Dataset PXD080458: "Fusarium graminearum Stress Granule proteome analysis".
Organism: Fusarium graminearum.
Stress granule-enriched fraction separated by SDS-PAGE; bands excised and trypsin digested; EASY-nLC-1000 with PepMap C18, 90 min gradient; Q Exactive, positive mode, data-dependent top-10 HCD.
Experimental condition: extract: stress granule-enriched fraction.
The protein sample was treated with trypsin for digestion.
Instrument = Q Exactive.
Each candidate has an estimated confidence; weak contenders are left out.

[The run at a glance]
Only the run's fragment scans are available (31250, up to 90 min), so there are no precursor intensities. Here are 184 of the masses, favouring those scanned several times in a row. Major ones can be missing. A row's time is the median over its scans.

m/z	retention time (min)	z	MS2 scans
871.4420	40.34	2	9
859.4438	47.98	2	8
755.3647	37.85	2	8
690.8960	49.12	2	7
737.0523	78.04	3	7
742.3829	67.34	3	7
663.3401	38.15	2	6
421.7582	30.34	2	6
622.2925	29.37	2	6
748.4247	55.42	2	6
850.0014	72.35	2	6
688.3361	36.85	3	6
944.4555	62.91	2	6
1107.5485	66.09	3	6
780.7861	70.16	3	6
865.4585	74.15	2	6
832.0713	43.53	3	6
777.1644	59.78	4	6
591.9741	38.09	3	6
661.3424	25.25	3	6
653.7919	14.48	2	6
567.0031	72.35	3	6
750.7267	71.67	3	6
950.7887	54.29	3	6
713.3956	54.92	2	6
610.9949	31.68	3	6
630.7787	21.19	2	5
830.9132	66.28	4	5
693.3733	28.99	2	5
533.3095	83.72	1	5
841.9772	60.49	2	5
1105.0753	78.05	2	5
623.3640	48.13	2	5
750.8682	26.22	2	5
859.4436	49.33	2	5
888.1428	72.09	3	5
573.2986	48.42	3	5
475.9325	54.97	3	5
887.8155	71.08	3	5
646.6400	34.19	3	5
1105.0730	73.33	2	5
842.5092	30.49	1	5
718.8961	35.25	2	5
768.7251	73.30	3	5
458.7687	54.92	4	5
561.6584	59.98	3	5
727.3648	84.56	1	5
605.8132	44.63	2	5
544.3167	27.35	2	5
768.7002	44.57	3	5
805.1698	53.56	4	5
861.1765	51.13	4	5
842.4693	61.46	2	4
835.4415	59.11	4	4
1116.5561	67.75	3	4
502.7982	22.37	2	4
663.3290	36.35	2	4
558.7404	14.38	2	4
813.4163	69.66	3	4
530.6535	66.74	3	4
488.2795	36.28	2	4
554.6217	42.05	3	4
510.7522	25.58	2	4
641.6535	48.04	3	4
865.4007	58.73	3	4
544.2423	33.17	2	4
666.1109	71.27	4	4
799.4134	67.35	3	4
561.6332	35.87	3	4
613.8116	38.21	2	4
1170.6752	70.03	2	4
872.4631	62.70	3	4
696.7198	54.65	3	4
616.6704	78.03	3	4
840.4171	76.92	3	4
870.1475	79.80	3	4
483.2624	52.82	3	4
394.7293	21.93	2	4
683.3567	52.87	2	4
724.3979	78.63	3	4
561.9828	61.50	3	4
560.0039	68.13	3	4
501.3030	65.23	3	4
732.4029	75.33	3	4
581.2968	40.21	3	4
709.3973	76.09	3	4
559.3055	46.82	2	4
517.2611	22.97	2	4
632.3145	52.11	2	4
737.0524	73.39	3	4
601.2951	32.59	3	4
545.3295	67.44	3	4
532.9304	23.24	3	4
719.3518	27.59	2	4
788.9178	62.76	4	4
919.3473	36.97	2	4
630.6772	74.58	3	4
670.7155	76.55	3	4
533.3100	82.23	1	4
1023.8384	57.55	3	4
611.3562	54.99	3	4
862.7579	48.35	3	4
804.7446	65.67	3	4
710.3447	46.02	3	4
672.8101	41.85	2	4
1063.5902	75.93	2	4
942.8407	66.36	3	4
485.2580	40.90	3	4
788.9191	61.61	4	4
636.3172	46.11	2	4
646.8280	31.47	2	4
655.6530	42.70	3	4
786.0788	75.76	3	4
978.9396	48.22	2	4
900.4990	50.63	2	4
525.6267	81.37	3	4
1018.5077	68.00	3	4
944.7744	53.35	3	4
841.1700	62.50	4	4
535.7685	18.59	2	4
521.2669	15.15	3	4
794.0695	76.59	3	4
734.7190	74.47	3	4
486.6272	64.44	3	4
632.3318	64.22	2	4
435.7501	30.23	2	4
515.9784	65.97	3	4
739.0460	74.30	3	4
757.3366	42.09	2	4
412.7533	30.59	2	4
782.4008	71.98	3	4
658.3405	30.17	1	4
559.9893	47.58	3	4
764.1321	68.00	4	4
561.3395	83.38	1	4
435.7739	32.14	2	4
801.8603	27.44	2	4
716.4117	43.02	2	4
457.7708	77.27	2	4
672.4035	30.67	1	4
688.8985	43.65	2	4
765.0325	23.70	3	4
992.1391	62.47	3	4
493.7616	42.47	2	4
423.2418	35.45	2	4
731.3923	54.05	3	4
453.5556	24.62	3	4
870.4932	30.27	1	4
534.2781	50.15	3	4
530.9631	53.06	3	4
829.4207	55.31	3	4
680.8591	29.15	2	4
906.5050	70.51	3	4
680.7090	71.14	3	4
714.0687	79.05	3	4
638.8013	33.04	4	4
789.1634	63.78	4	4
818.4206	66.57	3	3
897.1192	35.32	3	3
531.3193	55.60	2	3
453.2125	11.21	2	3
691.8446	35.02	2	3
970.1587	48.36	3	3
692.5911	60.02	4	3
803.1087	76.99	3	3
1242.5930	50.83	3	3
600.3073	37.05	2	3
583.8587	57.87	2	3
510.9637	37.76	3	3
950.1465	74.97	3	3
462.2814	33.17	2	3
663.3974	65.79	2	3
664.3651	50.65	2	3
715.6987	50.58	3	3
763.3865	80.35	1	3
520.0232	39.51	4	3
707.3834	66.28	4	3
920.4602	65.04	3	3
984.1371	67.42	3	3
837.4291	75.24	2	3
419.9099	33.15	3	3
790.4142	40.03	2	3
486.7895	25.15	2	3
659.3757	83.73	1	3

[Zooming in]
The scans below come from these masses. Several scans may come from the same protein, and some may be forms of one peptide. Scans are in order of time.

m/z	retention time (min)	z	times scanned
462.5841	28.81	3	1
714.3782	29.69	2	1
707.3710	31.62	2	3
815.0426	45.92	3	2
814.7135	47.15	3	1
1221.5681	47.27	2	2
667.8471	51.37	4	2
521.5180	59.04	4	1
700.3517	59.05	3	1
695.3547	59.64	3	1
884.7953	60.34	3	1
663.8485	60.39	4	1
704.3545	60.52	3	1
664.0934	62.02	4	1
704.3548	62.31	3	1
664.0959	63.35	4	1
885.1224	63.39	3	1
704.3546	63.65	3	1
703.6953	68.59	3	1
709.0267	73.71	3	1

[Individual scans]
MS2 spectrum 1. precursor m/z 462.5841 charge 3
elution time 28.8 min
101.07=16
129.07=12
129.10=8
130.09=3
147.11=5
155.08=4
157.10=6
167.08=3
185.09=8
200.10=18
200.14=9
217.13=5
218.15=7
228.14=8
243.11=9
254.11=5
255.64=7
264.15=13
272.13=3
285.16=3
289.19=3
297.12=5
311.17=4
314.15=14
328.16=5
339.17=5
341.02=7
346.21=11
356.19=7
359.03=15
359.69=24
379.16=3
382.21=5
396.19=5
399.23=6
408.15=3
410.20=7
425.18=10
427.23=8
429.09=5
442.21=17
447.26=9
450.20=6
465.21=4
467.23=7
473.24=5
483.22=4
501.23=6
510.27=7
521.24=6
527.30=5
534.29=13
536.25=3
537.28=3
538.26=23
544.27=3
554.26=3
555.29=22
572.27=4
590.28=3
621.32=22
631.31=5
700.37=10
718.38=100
Peptide matches:
* GAAQNIIPSSTGAAK - 0.99
Identified fragments:
  101.07 a2
  129.07 b2
  129.10 y1-H2O
  130.09 y1-NH3
  147.11 y1
  157.10 internal-PS-CO
  167.08 internal-PS-H2O
  185.09 internal-PS
  200.10 b3
  200.14 y2-H2O
  218.15 y2
  228.14 internal-NI
  243.11 internal-QN
  254.11 internal-PSS-H2O
  272.13 internal-PSS
  289.19 y3
  314.15 internal-AQN
  328.16 b4
  346.21 y4
  356.19 internal-QNI
  359.69 y8++
  425.18 b5-NH3
  427.23 internal-AQNI
  442.21 b5
  447.26 y5
  501.23 internal-PSSTGA
  527.30 a6
  534.29 y6
  537.28 b6-H2O
  538.26 b6-NH3
  555.29 b6
  621.32 y7
  700.37 y8-H2O
  718.38 y8

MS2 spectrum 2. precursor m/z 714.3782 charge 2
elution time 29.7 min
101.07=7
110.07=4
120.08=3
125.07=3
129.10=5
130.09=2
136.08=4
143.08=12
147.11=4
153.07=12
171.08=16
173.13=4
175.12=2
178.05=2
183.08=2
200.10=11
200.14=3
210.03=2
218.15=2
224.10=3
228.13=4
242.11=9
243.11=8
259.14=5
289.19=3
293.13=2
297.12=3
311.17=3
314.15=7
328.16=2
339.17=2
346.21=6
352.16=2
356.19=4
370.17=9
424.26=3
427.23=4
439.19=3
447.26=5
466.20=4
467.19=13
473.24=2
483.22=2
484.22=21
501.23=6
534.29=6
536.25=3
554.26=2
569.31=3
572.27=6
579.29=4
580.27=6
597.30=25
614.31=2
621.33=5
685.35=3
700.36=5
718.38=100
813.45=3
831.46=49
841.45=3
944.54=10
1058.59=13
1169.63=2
Compared with scan 1, this peptide measures about 42.01 Da heavier. The peaks in common include scan 1's y1, y2, y3, y4, y5, y6, y7 and y8. Shifted by that mass: that scan's b2 to 171.08, b3 to 242.11, b4 to 370.17, b5 to 484.22, b6 to 597.30.
Peptide matches:
* (+42.01)-GAAQNIIPSSTGAAK - 0.55
Identified fragments:
  101.07 Imm-Q
  129.10 y1-H2O
  130.09 y1-NH3
  143.08 a2
  147.11 y1
  153.07 b2-H2O
  171.08 b2
  200.10 internal-AQ
  200.14 y2-H2O
  218.15 y2
  224.10 b3-H2O
  228.13 internal-NI
  242.11 b3
  243.11 internal-QN
  289.19 y3
  314.15 internal-AQN
  346.21 y4
  352.16 b4-H2O
  356.19 internal-QNI
  370.17 b4
  427.23 internal-AQNI
  447.26 y5
  466.20 b5-H2O
  467.19 b5-NH3
  484.22 b5
  501.23 internal-PSSTGA
  534.29 y6
  569.31 a6
  579.29 b6-H2O
  580.27 b6-NH3
  597.30 b6
  621.33 y7
  700.36 y8-H2O
  718.38 y8
  813.45 y9-H2O
  831.46 y9
  944.54 y10
  1058.59 y11
  1169.63 y12-NH3

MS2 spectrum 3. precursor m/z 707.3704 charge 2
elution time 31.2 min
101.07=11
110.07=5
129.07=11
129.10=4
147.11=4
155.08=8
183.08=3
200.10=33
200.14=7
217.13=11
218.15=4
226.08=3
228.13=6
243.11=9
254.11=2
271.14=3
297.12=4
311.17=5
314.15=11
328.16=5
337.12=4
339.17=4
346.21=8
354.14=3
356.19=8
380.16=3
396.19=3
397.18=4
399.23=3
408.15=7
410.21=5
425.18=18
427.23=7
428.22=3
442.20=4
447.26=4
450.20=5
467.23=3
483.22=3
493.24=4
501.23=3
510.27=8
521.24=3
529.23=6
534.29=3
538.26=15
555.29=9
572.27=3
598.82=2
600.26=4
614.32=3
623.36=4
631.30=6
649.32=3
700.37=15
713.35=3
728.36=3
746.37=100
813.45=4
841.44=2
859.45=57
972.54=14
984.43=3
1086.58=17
Against scan 1, this peptide measures about 28.00 Da heavier. Shared peaks include scan 1's b4, b5, b6, y1, y2, y4, y5 and y6. Shifted by that mass: that scan's y7 to 649.32, y8 to 746.37.
Peptide matches:
* GAAQNIIPS(+27.99)STGAAK - 0.85
* GAAQNIIPSS(+27.99)TGAAK - 0.05
Identified fragments for the leading candidate:
  101.07 a2
  129.07 b2
  129.10 y1-H2O
  147.11 y1
  200.10 b3
  200.14 y2-H2O
  218.15 y2
  228.13 internal-NI
  243.11 internal-QN
  271.14 internal-AAQ
  314.15 internal-AQN
  328.16 b4
  346.21 y4
  356.19 internal-QNI
  425.18 b5-NH3
  427.23 internal-AQNI
  442.20 b5
  447.26 y5
  529.23 internal-PS(+27.99)STGA
  534.29 y6
  538.26 b6-NH3
  555.29 b6
  598.82 y12-H2O++
  631.30 y7-H2O
  649.32 y7
  728.36 y8-H2O
  746.37 y8
  841.44 y9-H2O
  859.45 y9
  972.54 y10
  1086.58 y11

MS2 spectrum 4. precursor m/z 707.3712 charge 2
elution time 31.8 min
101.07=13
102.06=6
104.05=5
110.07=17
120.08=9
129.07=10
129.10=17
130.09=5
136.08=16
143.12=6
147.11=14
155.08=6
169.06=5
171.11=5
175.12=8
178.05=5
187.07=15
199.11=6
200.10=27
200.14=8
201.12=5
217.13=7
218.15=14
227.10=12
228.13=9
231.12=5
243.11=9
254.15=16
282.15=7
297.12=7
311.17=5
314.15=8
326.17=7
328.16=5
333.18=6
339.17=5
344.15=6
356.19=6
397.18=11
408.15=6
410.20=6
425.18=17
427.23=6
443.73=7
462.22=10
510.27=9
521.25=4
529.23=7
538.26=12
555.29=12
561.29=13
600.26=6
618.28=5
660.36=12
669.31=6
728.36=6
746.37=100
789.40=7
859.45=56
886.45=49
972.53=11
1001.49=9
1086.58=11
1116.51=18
Peptide matches:
* GAAQNIIPSS(+27.99)TGAAK - 0.35
* GAAQNIIPS(+27.99)STGAAK - 0.35
* GAAQNIIPSST(+27.99)GAAK - 0.10
Identified fragments for the leading candidate:
  101.07 a2
  129.07 b2
  129.10 y1-H2O
  130.09 y1-NH3
  147.11 y1
  200.10 b3
  200.14 y2-H2O
  201.12 y2-NH3
  218.15 y2
  228.13 internal-NI
  243.11 internal-QN
  314.15 internal-AQN
  328.16 b4
  356.19 internal-QNI
  425.18 b5-NH3
  427.23 internal-AQNI
  529.23 internal-PSS(+27.99)TGA
  538.26 b6-NH3
  555.29 b6
  728.36 y8-H2O
  746.37 y8
  859.45 y9
  972.53 y10
  1086.58 y11

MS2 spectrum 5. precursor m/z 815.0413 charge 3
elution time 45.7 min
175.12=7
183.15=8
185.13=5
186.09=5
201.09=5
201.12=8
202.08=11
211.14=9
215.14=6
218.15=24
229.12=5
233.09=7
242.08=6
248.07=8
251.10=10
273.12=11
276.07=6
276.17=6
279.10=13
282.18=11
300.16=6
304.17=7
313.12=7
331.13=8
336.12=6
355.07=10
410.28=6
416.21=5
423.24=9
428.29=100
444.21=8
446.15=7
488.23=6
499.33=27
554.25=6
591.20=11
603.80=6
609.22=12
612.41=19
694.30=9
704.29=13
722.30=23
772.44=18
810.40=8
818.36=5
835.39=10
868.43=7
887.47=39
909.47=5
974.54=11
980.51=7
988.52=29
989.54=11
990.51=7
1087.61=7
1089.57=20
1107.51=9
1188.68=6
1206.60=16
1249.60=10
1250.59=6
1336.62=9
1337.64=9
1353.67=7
Peptide matches:
* YDGSADIISNASC(+57.02)TTN(+0.98)C(+57.02)LAPLAK - 0.99
Identified fragments:
  183.15 internal-PL-CO
  185.13 internal-LA
  186.09 internal-NA
  201.12 y2-NH3
  202.08 internal-SN
  211.14 internal-PL
  218.15 y2
  229.12 internal-DI
  248.07 internal-SC(+57.02)
  251.10 a2
  273.12 internal-SNA
  276.07 internal-N(+0.98)C(+57.02)
  279.10 b2
  282.18 internal-LAP
  300.16 internal-ADI
  331.13 internal-DGSA
  336.12 b3
  410.28 y4-H2O
  428.29 y4
  499.33 y5
  591.20 b6-H2O
  609.22 b6
  612.41 y6
  694.30 a7
  704.29 b7-H2O
  722.30 b7
  772.44 y7
  835.39 b8
  887.47 y8
  988.52 y9
  1089.57 y10
  1107.51 b11
  1249.60 y11
  1336.62 y12
  1337.64 y12 M+1

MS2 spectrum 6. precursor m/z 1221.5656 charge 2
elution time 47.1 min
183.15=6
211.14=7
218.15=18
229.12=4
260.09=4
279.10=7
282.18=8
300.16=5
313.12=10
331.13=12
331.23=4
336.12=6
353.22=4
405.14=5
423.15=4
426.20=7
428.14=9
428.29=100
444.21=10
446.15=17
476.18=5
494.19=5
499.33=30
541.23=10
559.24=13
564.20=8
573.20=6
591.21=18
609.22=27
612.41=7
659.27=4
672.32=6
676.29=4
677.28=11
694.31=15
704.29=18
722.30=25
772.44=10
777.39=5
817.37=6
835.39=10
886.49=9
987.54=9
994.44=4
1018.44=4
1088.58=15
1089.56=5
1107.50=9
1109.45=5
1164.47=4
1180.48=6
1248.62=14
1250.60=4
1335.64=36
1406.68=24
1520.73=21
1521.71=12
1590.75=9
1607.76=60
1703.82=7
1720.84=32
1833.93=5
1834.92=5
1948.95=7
Relative to scan 5, this peptide measures about 0.99 Da lighter. Recurring here: scan 5's b7, b8, b11, y2, y4, y5, y6 and y7. Moved by the same mass: scan 5's y8 to 886.49, y9 to 987.54, y10 to 1088.58, y11 to 1248.62, y12 to 1335.64.
Peptide matches:
* YDGSADIISNASC(+57.02)TTNC(+57.02)LAPLAK - 0.99
Identified fragments:
  183.15 internal-PL-CO
  211.14 internal-PL
  218.15 y2
  229.12 internal-DI
  260.09 internal-DGS
  279.10 b2
  282.18 internal-LAP
  300.16 internal-ADI
  331.13 internal-DGSA
  331.23 y3
  336.12 b3
  353.22 internal-APLA
  405.14 b4-H2O
  423.15 b4
  428.29 y4
  476.18 b5-H2O
  494.19 b5
  499.33 y5
  591.21 b6-H2O
  609.22 b6
  612.41 y6
  694.31 a7
  704.29 b7-H2O
  722.30 b7
  772.44 y7
  817.37 b8-H2O
  835.39 b8
  886.49 y8
  987.54 y9
  1018.44 b10-H2O
  1088.58 y10
  1107.50 b11
  1248.62 y11
  1335.64 y12
  1406.68 y13
  1520.73 y14
  1590.75 y15-NH3
  1607.76 y15
  1703.82 y16-NH3
  1720.84 y16
  1833.93 y17
  1948.95 y18

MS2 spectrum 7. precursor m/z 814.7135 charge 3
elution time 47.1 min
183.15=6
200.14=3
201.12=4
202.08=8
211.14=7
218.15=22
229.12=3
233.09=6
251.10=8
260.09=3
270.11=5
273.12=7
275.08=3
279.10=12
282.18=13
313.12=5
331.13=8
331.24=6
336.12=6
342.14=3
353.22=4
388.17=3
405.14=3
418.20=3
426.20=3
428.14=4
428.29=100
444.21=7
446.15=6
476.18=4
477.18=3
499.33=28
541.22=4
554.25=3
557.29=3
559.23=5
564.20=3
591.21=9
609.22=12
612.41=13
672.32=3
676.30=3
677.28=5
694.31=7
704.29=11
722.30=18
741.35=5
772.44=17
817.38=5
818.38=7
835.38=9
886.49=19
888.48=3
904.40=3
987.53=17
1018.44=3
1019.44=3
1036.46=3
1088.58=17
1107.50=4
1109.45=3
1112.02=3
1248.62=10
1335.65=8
Same neutral mass as scan 6, at another charge and at about the same time. The peaks in common include scan 6's y5, y6, y7, y8, y9, y10, y11 and y12.
Peptide matches:
* YDGSADIISNASC(+57.02)TTNC(+57.02)LAPLAK - 0.99
Identified fragments:
  183.15 internal-PL-CO
  200.14 y2-H2O
  201.12 y2-NH3
  202.08 internal-SN
  211.14 internal-PL
  218.15 y2
  229.12 internal-DI
  251.10 a2
  260.09 internal-DGS
  273.12 internal-SNA
  275.08 internal-NC(+57.02)
  279.10 b2
  282.18 internal-LAP
  331.13 internal-DGSA
  331.24 y3
  336.12 b3
  353.22 internal-APLA
  388.17 internal-NC(+57.02)L
  405.14 b4-H2O
  428.29 y4
  476.18 b5-H2O
  477.18 internal-C(+57.02)TTN
  499.33 y5
  591.21 b6-H2O
  609.22 b6
  612.41 y6
  694.31 a7
  704.29 b7-H2O
  722.30 b7
  772.44 y7
  817.38 b8-H2O
  835.38 b8
  886.49 y8
  904.40 b9-H2O
  987.53 y9
  1019.44 b10-NH3
  1036.46 b10
  1088.58 y10
  1107.50 b11
  1248.62 y11
  1335.65 y12

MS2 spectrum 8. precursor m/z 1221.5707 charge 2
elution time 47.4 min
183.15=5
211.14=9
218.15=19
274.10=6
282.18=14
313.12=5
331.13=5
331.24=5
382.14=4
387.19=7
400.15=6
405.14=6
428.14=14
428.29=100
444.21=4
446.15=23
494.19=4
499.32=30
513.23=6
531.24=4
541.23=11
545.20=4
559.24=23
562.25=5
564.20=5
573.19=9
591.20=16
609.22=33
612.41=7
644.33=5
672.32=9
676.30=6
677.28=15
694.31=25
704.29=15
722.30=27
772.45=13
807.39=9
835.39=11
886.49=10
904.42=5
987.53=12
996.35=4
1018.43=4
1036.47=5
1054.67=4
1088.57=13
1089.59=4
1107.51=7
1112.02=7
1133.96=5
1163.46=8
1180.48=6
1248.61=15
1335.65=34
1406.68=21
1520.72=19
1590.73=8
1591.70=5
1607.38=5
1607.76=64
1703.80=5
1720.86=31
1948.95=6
Same neutral mass as scan 7, at another charge and at about the same time. Recurring here: that scan's y5, y6, y7, y8, y9, y10, y11 and y12.
Peptide matches:
* YDGSADIISNASC(+57.02)TTNC(+57.02)LAPLAK - 0.99
Identified fragments:
  183.15 internal-PL-CO
  211.14 internal-PL
  218.15 y2
  274.10 internal-SAD
  282.18 internal-LAP
  331.13 internal-DGSA
  331.24 y3
  387.19 internal-SADI
  405.14 b4-H2O
  428.29 y4
  494.19 b5
  499.32 y5
  591.20 b6-H2O
  609.22 b6
  612.41 y6
  694.31 a7
  704.29 b7-H2O
  722.30 b7
  772.45 y7
  807.39 a8
  835.39 b8
  886.49 y8
  904.42 b9-H2O
  987.53 y9
  1036.47 b10
  1088.57 y10
  1107.51 b11
  1248.61 y11
  1335.65 y12
  1406.68 y13
  1520.72 y14
  1590.73 y15-NH3
  1607.76 y15
  1703.80 y16-NH3
  1720.86 y16
  1948.95 y18

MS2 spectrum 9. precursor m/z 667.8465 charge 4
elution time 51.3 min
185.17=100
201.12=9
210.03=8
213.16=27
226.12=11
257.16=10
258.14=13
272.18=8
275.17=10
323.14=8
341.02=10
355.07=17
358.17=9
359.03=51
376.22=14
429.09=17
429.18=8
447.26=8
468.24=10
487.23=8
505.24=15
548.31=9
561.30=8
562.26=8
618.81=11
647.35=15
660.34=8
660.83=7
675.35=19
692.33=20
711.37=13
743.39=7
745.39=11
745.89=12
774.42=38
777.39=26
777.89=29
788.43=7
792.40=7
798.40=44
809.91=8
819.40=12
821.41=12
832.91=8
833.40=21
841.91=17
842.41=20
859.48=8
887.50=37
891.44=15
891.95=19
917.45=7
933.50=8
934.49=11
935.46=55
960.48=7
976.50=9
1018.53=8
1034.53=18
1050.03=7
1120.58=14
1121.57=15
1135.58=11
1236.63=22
Peptide matches:
* VINDKFGIVEGLM(+15.99)TTVHSYTATQK - 0.99
Identified fragments:
  185.17 a2
  201.12 internal-TV
  213.16 b2
  257.16 y2-H2O
  258.14 y2-NH3
  275.17 y2
  358.17 internal-NDK
  376.22 y3
  447.26 y4
  468.24 y8++
  487.23 internal-VHSY
  505.24 internal-NDKF
  548.31 y5
  618.81 y11++
  692.33 y12++
  711.37 y6
  745.39 y14-CH4SO++
  745.89 y14-CH4SO++ M+1
  774.42 b7
  777.39 y14++
  777.89 y14++ M+1
  798.40 y7
  809.91 y15-CH4SO++
  819.40 y22+++
  832.91 y15-H2O++
  833.40 y15-NH3++
  841.91 y15++
  842.41 y15++ M+1
  887.50 b8
  891.44 y16++
  891.95 y16++ M+1
  917.45 y8-H2O
  935.46 y8
  976.50 y18++
  1034.53 y9
  1050.03 y19++
  1135.58 y10
  1236.63 y11

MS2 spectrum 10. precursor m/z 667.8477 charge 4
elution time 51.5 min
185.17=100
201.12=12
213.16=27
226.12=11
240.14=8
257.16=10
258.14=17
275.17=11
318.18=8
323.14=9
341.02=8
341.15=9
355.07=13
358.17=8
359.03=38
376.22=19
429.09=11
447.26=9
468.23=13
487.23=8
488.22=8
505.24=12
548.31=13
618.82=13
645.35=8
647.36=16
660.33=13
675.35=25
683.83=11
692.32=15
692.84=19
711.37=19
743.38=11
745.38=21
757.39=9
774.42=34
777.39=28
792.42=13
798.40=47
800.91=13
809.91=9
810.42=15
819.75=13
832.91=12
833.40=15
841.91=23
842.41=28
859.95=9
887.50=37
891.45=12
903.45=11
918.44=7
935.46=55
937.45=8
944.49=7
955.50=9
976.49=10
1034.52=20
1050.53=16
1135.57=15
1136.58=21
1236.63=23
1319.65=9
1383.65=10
The same precursor as scan 9 and at about the same time. The peaks in common include scan 9's y9, y10, y11, y11++, y14++, y15++, y16++ and y18++.
Peptide matches:
* VINDKFGIVEGLM(+15.99)TTVHSYTATQK - 0.99
Identified fragments:
  185.17 a2
  201.12 internal-TV
  213.16 b2
  257.16 y2-H2O
  258.14 y2-NH3
  275.17 y2
  318.18 internal-FGI
  358.17 internal-NDK
  376.22 y3
  447.26 y4
  468.23 y8++
  487.23 internal-VHSY
  505.24 internal-NDKF
  548.31 y5
  618.82 y11++
  711.37 y6
  745.38 y14-CH4SO++
  757.39 b7-NH3
  774.42 b7
  777.39 y14++
  798.40 y7
  809.91 y15-CH4SO++
  810.42 y15-CH4SO++ M+1
  832.91 y15-H2O++
  833.40 y15-H2O++ M+1
  841.91 y15++
  842.41 y15++ M+1
  887.50 b8
  891.45 y16++
  918.44 y8-NH3
  935.46 y8
  976.49 y18++
  1034.52 y9
  1135.57 y10
  1136.58 y10 M+1
  1236.63 y11
  1383.65 y12

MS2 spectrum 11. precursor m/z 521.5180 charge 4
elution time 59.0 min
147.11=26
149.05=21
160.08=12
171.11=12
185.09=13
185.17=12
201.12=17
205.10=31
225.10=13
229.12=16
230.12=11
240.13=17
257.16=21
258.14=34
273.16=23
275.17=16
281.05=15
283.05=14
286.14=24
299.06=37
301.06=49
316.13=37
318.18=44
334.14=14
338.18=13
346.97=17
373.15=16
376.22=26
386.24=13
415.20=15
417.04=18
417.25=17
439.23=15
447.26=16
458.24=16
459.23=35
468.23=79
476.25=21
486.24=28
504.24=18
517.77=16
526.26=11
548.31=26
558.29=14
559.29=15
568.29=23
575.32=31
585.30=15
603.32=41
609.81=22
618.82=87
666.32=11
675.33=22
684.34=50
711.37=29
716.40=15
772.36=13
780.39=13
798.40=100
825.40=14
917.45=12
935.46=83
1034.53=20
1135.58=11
Compared with scan 9, this peptide measures about 585.31 Da lighter. The peaks in common include that scan's y5, y6, y7, y8, y8++, y9, y10 and y11++.
Peptide matches:
* FGIVEGLMTTVHSYTATQK - 0.99
Identified fragments:
  147.11 y1
  171.11 internal-GI
  201.12 internal-TV
  205.10 b2
  225.10 internal-HS
  229.12 internal-VE
  230.12 internal-TQ
  257.16 y2-H2O
  258.14 y2-NH3
  275.17 y2
  286.14 internal-VEG
  316.13 internal-MTT-H2O
  318.18 b3
  334.14 internal-MTT
  338.18 internal-TVH
  376.22 y3
  417.25 b4
  439.23 internal-TTVH
  447.26 y4
  459.23 y8-H2O++
  468.23 y8++
  517.77 y9++
  548.31 y5
  559.29 y10-H2O++
  568.29 y10++
  575.32 a6
  585.30 b6-H2O
  603.32 b6
  609.81 y11-H2O++
  618.82 y11++
  675.33 y12-H2O++
  684.34 y12++
  711.37 y6
  716.40 b7
  780.39 y7-H2O
  798.40 y7
  825.40 y15-NH3++
  917.45 y8-H2O
  935.46 y8
  1034.53 y9
  1135.58 y10

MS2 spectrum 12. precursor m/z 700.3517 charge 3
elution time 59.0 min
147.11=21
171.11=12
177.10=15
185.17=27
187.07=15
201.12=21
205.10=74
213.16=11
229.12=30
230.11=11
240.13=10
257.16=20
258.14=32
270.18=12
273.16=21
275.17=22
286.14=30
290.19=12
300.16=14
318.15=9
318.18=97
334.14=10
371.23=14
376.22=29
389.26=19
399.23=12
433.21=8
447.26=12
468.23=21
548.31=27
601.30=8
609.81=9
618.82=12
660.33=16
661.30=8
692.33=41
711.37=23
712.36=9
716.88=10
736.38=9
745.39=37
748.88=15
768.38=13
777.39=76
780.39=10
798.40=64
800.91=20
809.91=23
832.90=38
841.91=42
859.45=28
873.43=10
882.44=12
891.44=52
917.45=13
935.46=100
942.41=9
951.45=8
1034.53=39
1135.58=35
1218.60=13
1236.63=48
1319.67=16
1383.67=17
Compared with scan 11, this peptide measures about 15.99 Da heavier. Shared peaks include that scan's y5, y6, y7, y8, y8++, y9, y10 and y11++. Shifted by that mass, divided by the ion's charge: scan 11's y12++ to 692.33.
Peptide matches:
* FGIVEGLM(+15.99)TTVHSYTATQK - 0.99
Identified fragments:
  147.11 y1
  171.11 internal-GI
  177.10 a2
  185.17 internal-IV-CO
  187.07 internal-EG
  201.12 internal-TV
  205.10 b2
  213.16 internal-IV
  229.12 internal-VE
  230.11 internal-TQ
  257.16 y2-H2O
  258.14 y2-NH3
  270.18 internal-GIV
  275.17 y2
  286.14 internal-VEG
  290.19 a3
  300.16 internal-EGL
  318.15 internal-GLM(+15.99)
  318.18 b3
  376.22 y3
  399.23 internal-GIVE
  468.23 y8++
  548.31 y5
  609.81 y11-H2O++
  618.82 y11++
  660.33 y12-CH4SO++
  692.33 y12++
  711.37 y6
  716.88 y13-CH4SO++
  745.39 y14-CH4SO++
  748.88 y13++
  768.38 y14-H2O++
  777.39 y14++
  780.39 y7-H2O
  798.40 y7
  809.91 y15-CH4SO++
  832.90 y15-H2O++
  841.91 y15++
  859.45 y16-CH4SO++
  882.44 y16-H2O++
  891.44 y16++
  917.45 y8-H2O
  935.46 y8
  1034.53 y9
  1135.58 y10
  1236.63 y11
  1319.67 y12-CH4SO
  1383.67 y12

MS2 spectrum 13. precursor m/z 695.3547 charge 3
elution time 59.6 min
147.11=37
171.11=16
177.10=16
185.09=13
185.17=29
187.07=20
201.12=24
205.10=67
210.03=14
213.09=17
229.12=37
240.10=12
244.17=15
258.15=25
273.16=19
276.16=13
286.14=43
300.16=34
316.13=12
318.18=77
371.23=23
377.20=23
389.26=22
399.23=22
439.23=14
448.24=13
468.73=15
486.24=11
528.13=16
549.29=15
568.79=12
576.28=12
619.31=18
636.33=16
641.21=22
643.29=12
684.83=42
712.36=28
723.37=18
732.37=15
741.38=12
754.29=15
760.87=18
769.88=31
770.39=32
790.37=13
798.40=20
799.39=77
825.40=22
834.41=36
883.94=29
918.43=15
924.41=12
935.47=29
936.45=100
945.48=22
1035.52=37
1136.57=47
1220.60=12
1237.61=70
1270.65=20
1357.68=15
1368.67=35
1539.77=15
Against scan 11, the neutral mass is about 1.00 Da heavier. The peaks in common include scan 11's b2, b3 and y1. Moved by the same mass, divided by the ion's charge: that scan's y6 to 712.36, y7 to 799.39, y8 to 936.45, y8++ to 468.73, y9 to 1035.52.
Peptide matches:
* FGIVEGLMTTVHSYTATQ(+0.98)K - 0.90
Identified fragments:
  147.11 y1
  171.11 internal-GI
  177.10 a2
  187.07 internal-EG
  201.12 internal-TV
  205.10 b2
  229.12 internal-VE
  258.15 y2-H2O
  276.16 y2
  286.14 internal-VEG
  300.16 internal-EGL
  318.18 b3
  377.20 y3
  399.23 internal-GIVE
  448.24 y4
  468.73 y8++
  549.29 y5
  568.79 y10++
  619.31 y11++
  684.83 y12++
  712.36 y6
  732.37 y13-H2O++
  741.38 y13++
  760.87 y14-H2O++
  769.88 y14++
  799.39 y7
  825.40 y15-H2O++
  834.41 y15++
  883.94 y16++
  918.43 y8-H2O
  936.45 y8
  1035.52 y9
  1136.57 y10
  1220.60 y11-NH3
  1237.61 y11
  1368.67 y12

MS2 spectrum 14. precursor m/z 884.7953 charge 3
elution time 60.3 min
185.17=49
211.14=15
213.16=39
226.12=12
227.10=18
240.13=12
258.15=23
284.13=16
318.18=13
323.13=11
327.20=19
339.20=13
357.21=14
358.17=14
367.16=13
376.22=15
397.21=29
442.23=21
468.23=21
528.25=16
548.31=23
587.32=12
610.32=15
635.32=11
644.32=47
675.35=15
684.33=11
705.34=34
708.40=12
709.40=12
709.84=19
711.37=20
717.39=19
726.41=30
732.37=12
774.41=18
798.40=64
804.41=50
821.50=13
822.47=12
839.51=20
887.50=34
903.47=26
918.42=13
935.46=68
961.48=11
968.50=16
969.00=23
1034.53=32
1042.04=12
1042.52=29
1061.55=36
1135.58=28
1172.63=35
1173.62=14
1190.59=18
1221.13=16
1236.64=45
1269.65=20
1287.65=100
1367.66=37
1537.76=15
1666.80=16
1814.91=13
Against scan 9, the neutral mass is about 15.99 Da lighter. The peaks in common include scan 9's y5, y6, y7, y8, y8++, y9, y10 and y11. Moved by the same mass, divided by the ion's charge: that scan's y12++ to 684.33, y18++ to 968.50, y19++ to 1042.04.
Peptide matches:
* VINDKFGIVEGLMTTVHSYTATQK - 0.99
Identified fragments:
  185.17 a2
  213.16 b2
  258.15 y2-NH3
  318.18 internal-FGI
  327.20 b3
  358.17 internal-NDK
  376.22 y3
  442.23 b4
  468.23 y8++
  548.31 y5
  684.33 y12++
  711.37 y6
  717.39 b6
  732.37 y13-NH3++
  774.41 b7
  798.40 y7
  887.50 b8
  918.42 y8-NH3
  935.46 y8
  968.50 y18++
  969.00 y18++ M+1
  1034.53 y9
  1042.04 y19++
  1135.58 y10
  1172.63 b11
  1236.64 y11
  1367.66 y12
  1537.76 y14
  1666.80 y15
Further peaks fit a co-eluting peptide: AALTVGNVLPLGEMPEGTVVSNVEEK (3+), giving b4 357.21, y6 705.34, b8 726.41, y7 804.41, y8 903.47, y10 1061.55, y11 1190.59, y12 1287.65

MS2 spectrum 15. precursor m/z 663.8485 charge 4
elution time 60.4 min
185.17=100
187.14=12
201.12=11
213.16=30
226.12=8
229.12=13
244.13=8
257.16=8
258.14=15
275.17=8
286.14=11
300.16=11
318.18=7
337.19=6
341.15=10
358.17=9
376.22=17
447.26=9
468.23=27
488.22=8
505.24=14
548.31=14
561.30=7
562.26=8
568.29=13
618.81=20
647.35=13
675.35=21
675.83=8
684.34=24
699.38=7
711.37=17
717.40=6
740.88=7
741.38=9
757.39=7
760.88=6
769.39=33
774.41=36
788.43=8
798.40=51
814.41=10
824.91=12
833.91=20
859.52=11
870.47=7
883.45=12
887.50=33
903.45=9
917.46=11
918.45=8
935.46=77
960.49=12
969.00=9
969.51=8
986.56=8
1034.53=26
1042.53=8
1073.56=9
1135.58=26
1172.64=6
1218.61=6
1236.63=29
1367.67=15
The same neutral mass as scan 14, at another charge and at about the same time. Shared peaks include scan 14's y7, y8, y8++, y9, y10, y11, y12 and y12++.
Peptide matches:
* VINDKFGIVEGLMTTVHSYTATQK - 0.99
Identified fragments:
  185.17 a2
  201.12 internal-TV
  213.16 b2
  229.12 internal-VE
  244.13 internal-DK
  257.16 y2-H2O
  258.14 y2-NH3
  275.17 y2
  286.14 internal-VEG
  300.16 internal-EGL
  318.18 internal-FGI
  358.17 internal-NDK
  376.22 y3
  447.26 y4
  468.23 y8++
  505.24 internal-NDKF
  548.31 y5
  568.29 y10++
  618.81 y11++
  684.34 y12++
  699.38 b6-H2O
  711.37 y6
  717.40 b6
  740.88 y13++
  741.38 y13++ M+1
  757.39 b7-NH3
  760.88 y14-NH3++
  769.39 y14++
  774.41 b7
  798.40 y7
  824.91 y15-H2O++
  833.91 y15++
  870.47 b8-NH3
  883.45 y16++
  887.50 b8
  917.46 y8-H2O
  935.46 y8
  986.56 b9
  1034.53 y9
  1135.58 y10
  1172.64 b11
  1218.61 y11-H2O
  1236.63 y11
  1367.67 y12

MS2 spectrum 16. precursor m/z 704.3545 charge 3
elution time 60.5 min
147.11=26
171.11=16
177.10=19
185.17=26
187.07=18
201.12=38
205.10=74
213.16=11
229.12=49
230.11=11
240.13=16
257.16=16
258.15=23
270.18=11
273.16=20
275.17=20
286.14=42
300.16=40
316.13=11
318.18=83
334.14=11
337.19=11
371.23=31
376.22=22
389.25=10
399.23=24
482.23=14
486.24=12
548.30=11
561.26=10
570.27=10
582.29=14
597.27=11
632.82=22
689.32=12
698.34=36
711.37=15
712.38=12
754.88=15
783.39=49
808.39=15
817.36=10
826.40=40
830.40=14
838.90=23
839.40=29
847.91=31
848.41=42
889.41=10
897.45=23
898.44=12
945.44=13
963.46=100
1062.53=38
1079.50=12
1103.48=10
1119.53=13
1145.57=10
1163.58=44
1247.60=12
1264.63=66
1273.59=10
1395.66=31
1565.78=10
Against scan 11, this peptide measures about 28.00 Da heavier. Recurring here: scan 11's b2, b3, y1, y2, y3, y5 and y6. Shifted by that mass, divided by the ion's charge: scan 11's y7 to 826.40, y8 to 963.46, y8++ to 482.23, y9 to 1062.53, y10 to 1163.58.
Peptide matches:
* FGIVEGLMTTVHS(+27.99)YTATQK - 0.90
Identified fragments:
  147.11 y1
  171.11 internal-GI
  177.10 a2
  185.17 internal-IV-CO
  187.07 internal-EG
  201.12 internal-TV
  205.10 b2
  213.16 internal-IV
  229.12 internal-VE
  230.11 internal-TQ
  257.16 y2-H2O
  258.15 y2-NH3
  270.18 internal-GIV
  275.17 y2
  286.14 internal-VEG
  300.16 internal-EGL
  318.18 b3
  376.22 y3
  399.23 internal-GIVE
  482.23 y8++
  548.30 y5
  582.29 y10++
  632.82 y11++
  698.34 y12++
  711.37 y6
  754.88 y13++
  783.39 y14++
  808.39 y7-H2O
  826.40 y7
  838.90 y15-H2O++
  839.40 y15-NH3++
  847.91 y15++
  897.45 y16++
  945.44 y8-H2O
  963.46 y8
  1062.53 y9
  1145.57 y10-H2O
  1163.58 y10
  1247.60 y11-NH3
  1264.63 y11
  1395.66 y12
  1565.78 y14

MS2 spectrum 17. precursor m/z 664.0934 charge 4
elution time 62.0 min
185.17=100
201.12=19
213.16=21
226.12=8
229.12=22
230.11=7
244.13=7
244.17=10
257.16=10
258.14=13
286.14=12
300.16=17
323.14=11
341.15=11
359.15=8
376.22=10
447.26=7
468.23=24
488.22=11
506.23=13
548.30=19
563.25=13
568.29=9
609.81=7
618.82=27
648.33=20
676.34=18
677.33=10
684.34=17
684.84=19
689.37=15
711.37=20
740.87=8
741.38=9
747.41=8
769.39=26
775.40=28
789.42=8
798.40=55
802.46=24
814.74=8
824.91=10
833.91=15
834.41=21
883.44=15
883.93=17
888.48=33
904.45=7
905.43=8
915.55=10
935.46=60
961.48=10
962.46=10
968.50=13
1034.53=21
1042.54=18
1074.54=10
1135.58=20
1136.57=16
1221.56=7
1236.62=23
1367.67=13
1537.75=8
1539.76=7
Against scan 15, the neutral mass is about 0.98 Da heavier. Shared peaks include scan 15's y11, y11++, y12, y12++, y13++, y14++, y15++ and y16++. Moved by the same mass: scan 15's b7 to 775.40, b8 to 888.48.
Peptide matches:
* VIN(+0.98)DKFGIVEGLMTTVHSYTATQK - 0.95
Identified fragments:
  185.17 a2
  201.12 internal-TV
  213.16 b2
  229.12 internal-IN(+0.98)
  230.11 internal-TQ
  244.13 internal-DK
  257.16 y2-H2O
  258.14 y2-NH3
  286.14 internal-VEG
  300.16 internal-EGL
  359.15 internal-N(+0.98)DK
  376.22 y3
  447.26 y4
  468.23 y8++
  506.23 internal-N(+0.98)DKF
  548.30 y5
  568.29 y10++
  609.81 y11-H2O++
  618.82 y11++
  648.33 b18+++
  684.34 y12++
  684.84 y12++ M+1
  711.37 y6
  740.87 y13++
  741.38 y13++ M+1
  747.41 a7
  769.39 y14++
  775.40 b7
  798.40 y7
  824.91 y15-H2O++
  833.91 y15++
  834.41 y15++ M+1
  883.44 y16++
  888.48 b8
  935.46 y8
  968.50 y18++
  1034.53 y9
  1135.58 y10
  1236.62 y11
  1367.67 y12

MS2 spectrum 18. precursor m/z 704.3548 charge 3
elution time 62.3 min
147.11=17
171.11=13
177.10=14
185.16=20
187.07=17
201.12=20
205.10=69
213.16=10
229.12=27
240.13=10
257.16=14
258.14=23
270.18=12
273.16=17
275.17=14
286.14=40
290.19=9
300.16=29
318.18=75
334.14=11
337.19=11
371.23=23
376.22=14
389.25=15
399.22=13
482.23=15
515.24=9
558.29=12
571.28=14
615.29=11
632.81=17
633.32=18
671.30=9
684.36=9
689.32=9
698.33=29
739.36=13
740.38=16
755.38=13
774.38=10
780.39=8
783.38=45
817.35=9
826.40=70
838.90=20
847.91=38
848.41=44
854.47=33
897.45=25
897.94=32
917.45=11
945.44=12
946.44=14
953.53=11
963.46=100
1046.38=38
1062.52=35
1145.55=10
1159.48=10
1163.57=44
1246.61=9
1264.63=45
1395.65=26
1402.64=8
Same precursor as scan 16, but 2 min later. A modification may sit on another residue here, which would move the fragments between the two sites. Recurring here: scan 16's y10, y11, y11++, y12, y12++, y14++, y15++ and y16++.
Peptide matches:
* FGIVEGLMTTVHSYT(+27.99)ATQK - 0.80
Identified fragments:
  147.11 y1
  171.11 internal-GI
  177.10 a2
  185.16 internal-IV-CO
  187.07 internal-EG
  201.12 internal-TV
  205.10 b2
  213.16 internal-IV
  229.12 internal-VE
  257.16 y2-H2O
  258.14 y2-NH3
  270.18 internal-GIV
  275.17 y2
  286.14 internal-VEG
  290.19 a3
  300.16 internal-EGL
  318.18 b3
  334.14 internal-MTT
  376.22 y3
  399.22 internal-GIVE
  482.23 y8++
  558.29 y5-H2O
  632.81 y11++
  689.32 y12-H2O++
  698.33 y12++
  739.36 y6
  774.38 y14-H2O++
  783.38 y14++
  826.40 y7
  838.90 y15-H2O++
  847.91 y15++
  848.41 y15++ M+1
  897.45 y16++
  897.94 y16++ M+1
  945.44 y8-H2O
  946.44 y8-NH3
  963.46 y8
  1062.52 y9
  1145.55 y10-H2O
  1163.57 y10
  1246.61 y11-H2O
  1264.63 y11
  1395.65 y12

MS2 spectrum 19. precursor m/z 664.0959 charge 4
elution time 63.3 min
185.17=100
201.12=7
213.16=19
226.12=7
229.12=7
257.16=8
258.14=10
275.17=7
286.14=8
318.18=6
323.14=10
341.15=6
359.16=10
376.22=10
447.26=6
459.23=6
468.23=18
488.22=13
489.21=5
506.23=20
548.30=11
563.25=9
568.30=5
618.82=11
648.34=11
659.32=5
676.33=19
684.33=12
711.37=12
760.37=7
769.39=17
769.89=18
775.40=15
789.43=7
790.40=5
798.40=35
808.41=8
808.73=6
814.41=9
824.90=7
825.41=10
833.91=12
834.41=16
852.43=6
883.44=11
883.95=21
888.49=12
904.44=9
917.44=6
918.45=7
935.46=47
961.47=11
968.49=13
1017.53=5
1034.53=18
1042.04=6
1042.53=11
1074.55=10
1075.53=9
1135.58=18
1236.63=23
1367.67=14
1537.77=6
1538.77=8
Same precursor as scan 17. The peaks in common include that scan's y11, y11++, y12, y12++, y14++, y15++, y16++ and y18++.
Peptide matches:
* VIN(+0.98)DKFGIVEGLMTTVHSYTATQK - 0.90
Identified fragments:
  185.17 a2
  201.12 internal-TV
  213.16 b2
  229.12 internal-IN(+0.98)
  257.16 y2-H2O
  258.14 y2-NH3
  275.17 y2
  286.14 internal-VEG
  318.18 internal-FGI
  359.16 internal-N(+0.98)DK
  376.22 y3
  447.26 y4
  459.23 y8-H2O++
  468.23 y8++
  489.21 internal-HSYT
  506.23 internal-N(+0.98)DKF
  548.30 y5
  568.30 y10++
  618.82 y11++
  648.34 b18+++
  684.33 y12++
  711.37 y6
  769.39 y14++
  769.89 y14++ M+1
  775.40 b7
  798.40 y7
  814.41 y22+++
  824.90 y15-H2O++
  825.41 y15-H2O++ M+1
  833.91 y15++
  834.41 y15++ M+1
  883.44 y16++
  883.95 y16++ M+1
  888.49 b8
  917.44 y8-H2O
  918.45 y8-H2O M+1
  935.46 y8
  968.49 y18++
  1034.53 y9
  1042.04 y19++
  1042.53 y19++ M+1
  1135.58 y10
  1236.63 y11
  1367.67 y12
  1537.77 y14
  1538.77 y14 M+1

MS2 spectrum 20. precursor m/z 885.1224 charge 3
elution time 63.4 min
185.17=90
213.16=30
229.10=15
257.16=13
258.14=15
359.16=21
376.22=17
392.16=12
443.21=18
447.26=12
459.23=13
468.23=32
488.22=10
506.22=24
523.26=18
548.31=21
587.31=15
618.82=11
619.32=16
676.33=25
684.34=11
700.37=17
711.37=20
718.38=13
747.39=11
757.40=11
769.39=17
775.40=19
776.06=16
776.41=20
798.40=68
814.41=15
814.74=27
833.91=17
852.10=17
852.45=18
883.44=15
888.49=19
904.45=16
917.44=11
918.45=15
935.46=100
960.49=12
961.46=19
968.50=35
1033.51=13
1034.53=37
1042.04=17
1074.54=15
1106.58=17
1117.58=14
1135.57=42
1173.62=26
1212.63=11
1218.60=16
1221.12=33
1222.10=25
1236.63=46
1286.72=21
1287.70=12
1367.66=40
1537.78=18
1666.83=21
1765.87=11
Same neutral mass as scan 17, at another charge. The peaks in common include scan 17's y11, y11++, y12, y12++, y14++, y15++, y16++ and y18++.
Peptide matches:
* VIN(+0.98)DKFGIVEGLMTTVHSYTATQK - 0.95
Identified fragments:
  185.17 a2
  213.16 b2
  257.16 y2-H2O
  258.14 y2-NH3
  359.16 internal-N(+0.98)DK
  376.22 y3
  443.21 b4
  447.26 y4
  459.23 y8-H2O++
  468.23 y8++
  506.22 internal-N(+0.98)DKF
  548.31 y5
  587.31 b11++
  618.82 y11++
  619.32 y11++ M+1
  684.34 y12++
  700.37 b6-H2O
  711.37 y6
  718.38 b6
  757.40 b7-H2O
  769.39 y14++
  775.40 b7
  776.06 y21+++
  798.40 y7
  814.41 y22+++
  814.74 y22+++ M+1
  833.91 y15++
  852.10 y23+++
  883.44 y16++
  888.49 b8
  917.44 y8-H2O
  935.46 y8
  968.50 y18++
  1033.51 y19-NH3++
  1034.53 y9
  1042.04 y19++
  1117.58 y10-H2O
  1135.57 y10
  1173.62 b11
  1218.60 y11-H2O
  1236.63 y11
  1286.72 b12
  1367.66 y12
  1537.78 y14
  1666.83 y15
  1765.87 y16

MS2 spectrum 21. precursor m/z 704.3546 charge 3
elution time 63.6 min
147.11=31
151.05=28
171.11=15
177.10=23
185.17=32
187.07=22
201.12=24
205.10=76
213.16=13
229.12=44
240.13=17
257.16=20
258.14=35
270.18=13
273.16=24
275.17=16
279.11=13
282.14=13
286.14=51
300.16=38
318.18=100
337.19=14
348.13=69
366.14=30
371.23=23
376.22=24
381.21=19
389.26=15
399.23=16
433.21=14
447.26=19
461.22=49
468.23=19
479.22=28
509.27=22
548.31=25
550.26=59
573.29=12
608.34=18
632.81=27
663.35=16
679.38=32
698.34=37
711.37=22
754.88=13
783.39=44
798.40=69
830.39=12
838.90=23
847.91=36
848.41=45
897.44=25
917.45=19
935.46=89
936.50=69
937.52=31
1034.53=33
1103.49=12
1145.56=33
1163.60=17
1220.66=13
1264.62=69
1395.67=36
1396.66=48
The same precursor as scan 16, but 3 min later. A modification may sit on another residue here, which would move the fragments between the two sites. Recurring here: that scan's y11, y11++, y12, y12++, y13++, y14++, y15++ and y16++.
Peptide matches:
* FGIVEGLMTT(+27.99)VHSYTATQK - 0.50
* FGIVEGLMT(+27.99)TVHSYTATQK - 0.40
Identified fragments for the leading candidate:
  147.11 y1
  171.11 internal-GI
  177.10 a2
  185.17 internal-IV-CO
  187.07 internal-EG
  201.12 internal-VE-CO
  205.10 b2
  213.16 internal-IV
  229.12 internal-VE
  257.16 y2-H2O
  258.14 y2-NH3
  270.18 internal-GIV
  275.17 y2
  282.14 internal-EGL-H2O
  286.14 internal-VEG
  300.16 internal-EGL
  318.18 b3
  376.22 y3
  399.23 internal-GIVE
  447.26 y4
  468.23 y8++
  548.31 y5
  573.29 y10-H2O++
  632.81 y11++
  698.34 y12++
  711.37 y6
  754.88 y13++
  783.39 y14++
  798.40 y7
  838.90 y15-H2O++
  847.91 y15++
  848.41 y15++ M+1
  897.44 y16++
  917.45 y8-H2O
  935.46 y8
  1034.53 y9
  1145.56 y10-H2O
  1264.62 y11
  1395.67 y12
  1396.66 y12 M+1

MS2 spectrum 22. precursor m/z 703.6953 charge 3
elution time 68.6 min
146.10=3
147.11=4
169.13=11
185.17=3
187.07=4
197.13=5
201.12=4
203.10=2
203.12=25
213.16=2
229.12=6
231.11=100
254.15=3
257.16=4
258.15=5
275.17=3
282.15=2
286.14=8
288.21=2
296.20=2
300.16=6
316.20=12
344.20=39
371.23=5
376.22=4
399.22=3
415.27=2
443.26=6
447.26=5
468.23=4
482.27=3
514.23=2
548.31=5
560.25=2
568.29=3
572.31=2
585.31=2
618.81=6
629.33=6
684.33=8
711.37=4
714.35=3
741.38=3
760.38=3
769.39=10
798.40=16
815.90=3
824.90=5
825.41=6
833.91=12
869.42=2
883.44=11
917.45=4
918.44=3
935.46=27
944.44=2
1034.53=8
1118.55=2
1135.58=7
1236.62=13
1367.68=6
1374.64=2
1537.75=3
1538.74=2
Relative to scan 11, this peptide measures about 26.02 Da heavier. Recurring here: scan 11's y7, y8, y8++, y9, y10, y10++, y11++ and y12++. Moved by the same mass: scan 11's b2 to 231.11, b3 to 344.20, b4 to 443.26, b6 to 629.33.
Peptide matches:
* (+26.02)-FGIVEGLMTTVHSYTATQK - 0.90
Identified fragments:
  146.10 a1
  147.11 y1
  185.17 internal-IV-CO
  187.07 internal-EG
  201.12 internal-TV
  203.10 internal-TT
  203.12 a2
  213.16 internal-IV
  229.12 internal-VE
  231.11 b2
  257.16 y2-H2O
  258.15 y2-NH3
  275.17 y2
  282.15 internal-EGL-H2O
  286.14 internal-VEG
  300.16 internal-EGL
  316.20 a3
  344.20 b3
  376.22 y3
  399.22 internal-GIVE
  415.27 a4
  443.26 b4
  447.26 y4
  468.23 y8++
  548.31 y5
  568.29 y10++
  572.31 b5
  618.81 y11++
  629.33 b6
  684.33 y12++
  711.37 y6
  760.38 y14-H2O++
  769.39 y14++
  798.40 y7
  824.90 y15-H2O++
  825.41 y15-NH3++
  833.91 y15++
  883.44 y16++
  917.45 y8-H2O
  918.44 y8-NH3
  935.46 y8
  1034.53 y9
  1118.55 y10-NH3
  1135.58 y10
  1236.62 y11
  1367.68 y12
  1537.75 y14

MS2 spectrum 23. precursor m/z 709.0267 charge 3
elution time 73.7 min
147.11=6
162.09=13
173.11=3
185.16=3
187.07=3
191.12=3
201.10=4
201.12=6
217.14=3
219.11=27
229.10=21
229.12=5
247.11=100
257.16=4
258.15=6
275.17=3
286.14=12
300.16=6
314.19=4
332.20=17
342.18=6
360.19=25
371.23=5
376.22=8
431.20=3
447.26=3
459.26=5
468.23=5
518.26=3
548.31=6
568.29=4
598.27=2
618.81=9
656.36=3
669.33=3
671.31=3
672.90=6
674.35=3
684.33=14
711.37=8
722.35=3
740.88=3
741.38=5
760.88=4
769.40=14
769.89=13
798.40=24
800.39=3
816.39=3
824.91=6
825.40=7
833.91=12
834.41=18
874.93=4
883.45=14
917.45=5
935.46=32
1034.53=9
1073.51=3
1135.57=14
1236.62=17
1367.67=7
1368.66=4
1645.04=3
Relative to scan 11, the neutral mass is about 42.02 Da heavier. The peaks in common include that scan's y7, y8, y8++, y9, y10, y10++, y11++ and y12++. Moved by the same mass: scan 11's b2 to 247.11, b3 to 360.19, b4 to 459.26.
Peptide matches:
* (+42.01)-FGIVEGLMTTVHSYTATQK - 0.80
Identified fragments:
  147.11 y1
  162.09 a1
  187.07 internal-EG
  201.12 internal-TV
  219.11 a2
  229.10 b2-H2O
  229.12 internal-VE
  247.11 b2
  257.16 y2-H2O
  258.15 y2-NH3
  275.17 y2
  286.14 internal-VEG
  300.16 internal-EGL
  332.20 a3
  342.18 b3-H2O
  360.19 b3
  376.22 y3
  447.26 y4
  459.26 b4
  468.23 y8++
  548.31 y5
  568.29 y10++
  618.81 y11++
  684.33 y12++
  711.37 y6
  740.88 y13++
  741.38 y13++ M+1
  760.88 y14-NH3++
  769.40 y14++
  798.40 y7
  824.91 y15-H2O++
  825.40 y15-NH3++
  833.91 y15++
  834.41 y15++ M+1
  874.93 y16-NH3++
  883.45 y16++
  917.45 y8-H2O
  935.46 y8
  1034.53 y9
  1135.57 y10
  1236.62 y11
  1367.67 y12

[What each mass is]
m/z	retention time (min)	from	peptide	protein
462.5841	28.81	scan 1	GAAQNIIPSSTGAAK	Glyceraldehyde-3-phosphate dehydrogenase (A0A2H3FL45)
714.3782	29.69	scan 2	(+42.01)-GAAQNIIPSSTGAAK (uncertain)	Glyceraldehyde-3-phosphate dehydrogenase (A0A2H3FL45), if the peptide is right
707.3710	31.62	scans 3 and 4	GAAQNIIPS(+27.99)STGAAK (site uncertain)	Glyceraldehyde-3-phosphate dehydrogenase (A0A2H3FL45)
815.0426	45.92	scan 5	YDGSADIISNASC(+57.02)TTN(+0.98)C(+57.02)LAPLAK	Glyceraldehyde-3-phosphate dehydrogenase (A0A2H3FL45)
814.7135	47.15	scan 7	YDGSADIISNASC(+57.02)TTNC(+57.02)LAPLAK	Glyceraldehyde-3-phosphate dehydrogenase (A0A2H3FL45)
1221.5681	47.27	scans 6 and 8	YDGSADIISNASC(+57.02)TTNC(+57.02)LAPLAK	Glyceraldehyde-3-phosphate dehydrogenase (A0A2H3FL45)
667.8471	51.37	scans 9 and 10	VINDKFGIVEGLM(+15.99)TTVHSYTATQK	Glyceraldehyde-3-phosphate dehydrogenase (A0A2H3FL45)
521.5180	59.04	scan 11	FGIVEGLMTTVHSYTATQK	Glyceraldehyde-3-phosphate dehydrogenase (A0A2H3FL45)
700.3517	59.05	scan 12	FGIVEGLM(+15.99)TTVHSYTATQK	Glyceraldehyde-3-phosphate dehydrogenase (A0A2H3FL45)
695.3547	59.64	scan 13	FGIVEGLMTTVHSYTATQ(+0.98)K	Glyceraldehyde-3-phosphate dehydrogenase (A0A2H3FL45)
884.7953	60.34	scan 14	VINDKFGIVEGLMTTVHSYTATQK	Glyceraldehyde-3-phosphate dehydrogenase (A0A2H3FL45)
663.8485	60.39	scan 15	VINDKFGIVEGLMTTVHSYTATQK	Glyceraldehyde-3-phosphate dehydrogenase (A0A2H3FL45)
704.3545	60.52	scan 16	FGIVEGLMTTVHS(+27.99)YTATQK	Glyceraldehyde-3-phosphate dehydrogenase (A0A2H3FL45)
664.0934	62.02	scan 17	VIN(+0.98)DKFGIVEGLMTTVHSYTATQK	Glyceraldehyde-3-phosphate dehydrogenase (A0A2H3FL45)
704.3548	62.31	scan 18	FGIVEGLMTTVHSYT(+27.99)ATQK (uncertain)	Glyceraldehyde-3-phosphate dehydrogenase (A0A2H3FL45), if the peptide is right
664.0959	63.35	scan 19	VIN(+0.98)DKFGIVEGLMTTVHSYTATQK	Glyceraldehyde-3-phosphate dehydrogenase (A0A2H3FL45)
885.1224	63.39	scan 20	VIN(+0.98)DKFGIVEGLMTTVHSYTATQK	Glyceraldehyde-3-phosphate dehydrogenase (A0A2H3FL45)
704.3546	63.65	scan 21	FGIVEGLMTT(+27.99)VHSYTATQK (site uncertain)	Glyceraldehyde-3-phosphate dehydrogenase (A0A2H3FL45)
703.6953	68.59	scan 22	(+26.02)-FGIVEGLMTTVHSYTATQK	Glyceraldehyde-3-phosphate dehydrogenase (A0A2H3FL45)
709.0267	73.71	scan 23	(+42.01)-FGIVEGLMTTVHSYTATQK (uncertain)	Glyceraldehyde-3-phosphate dehydrogenase (A0A2H3FL45), if the peptide is right

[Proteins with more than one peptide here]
- Scans 1, 3, 4, 5, 6, 7, 8, 9, 10, 11, 12, 13, 14, 15, 16, 17, 19, 20, 21 and 22: 4 peptides of Glyceraldehyde-3-phosphate dehydrogenase (FUG_LOCUS356247, A0A2H3FL45, Gibberella zeae). These scans cover residues 140-186 and 201-215 of its 338 residues. Scans 2, 18 and 23 may belong here too.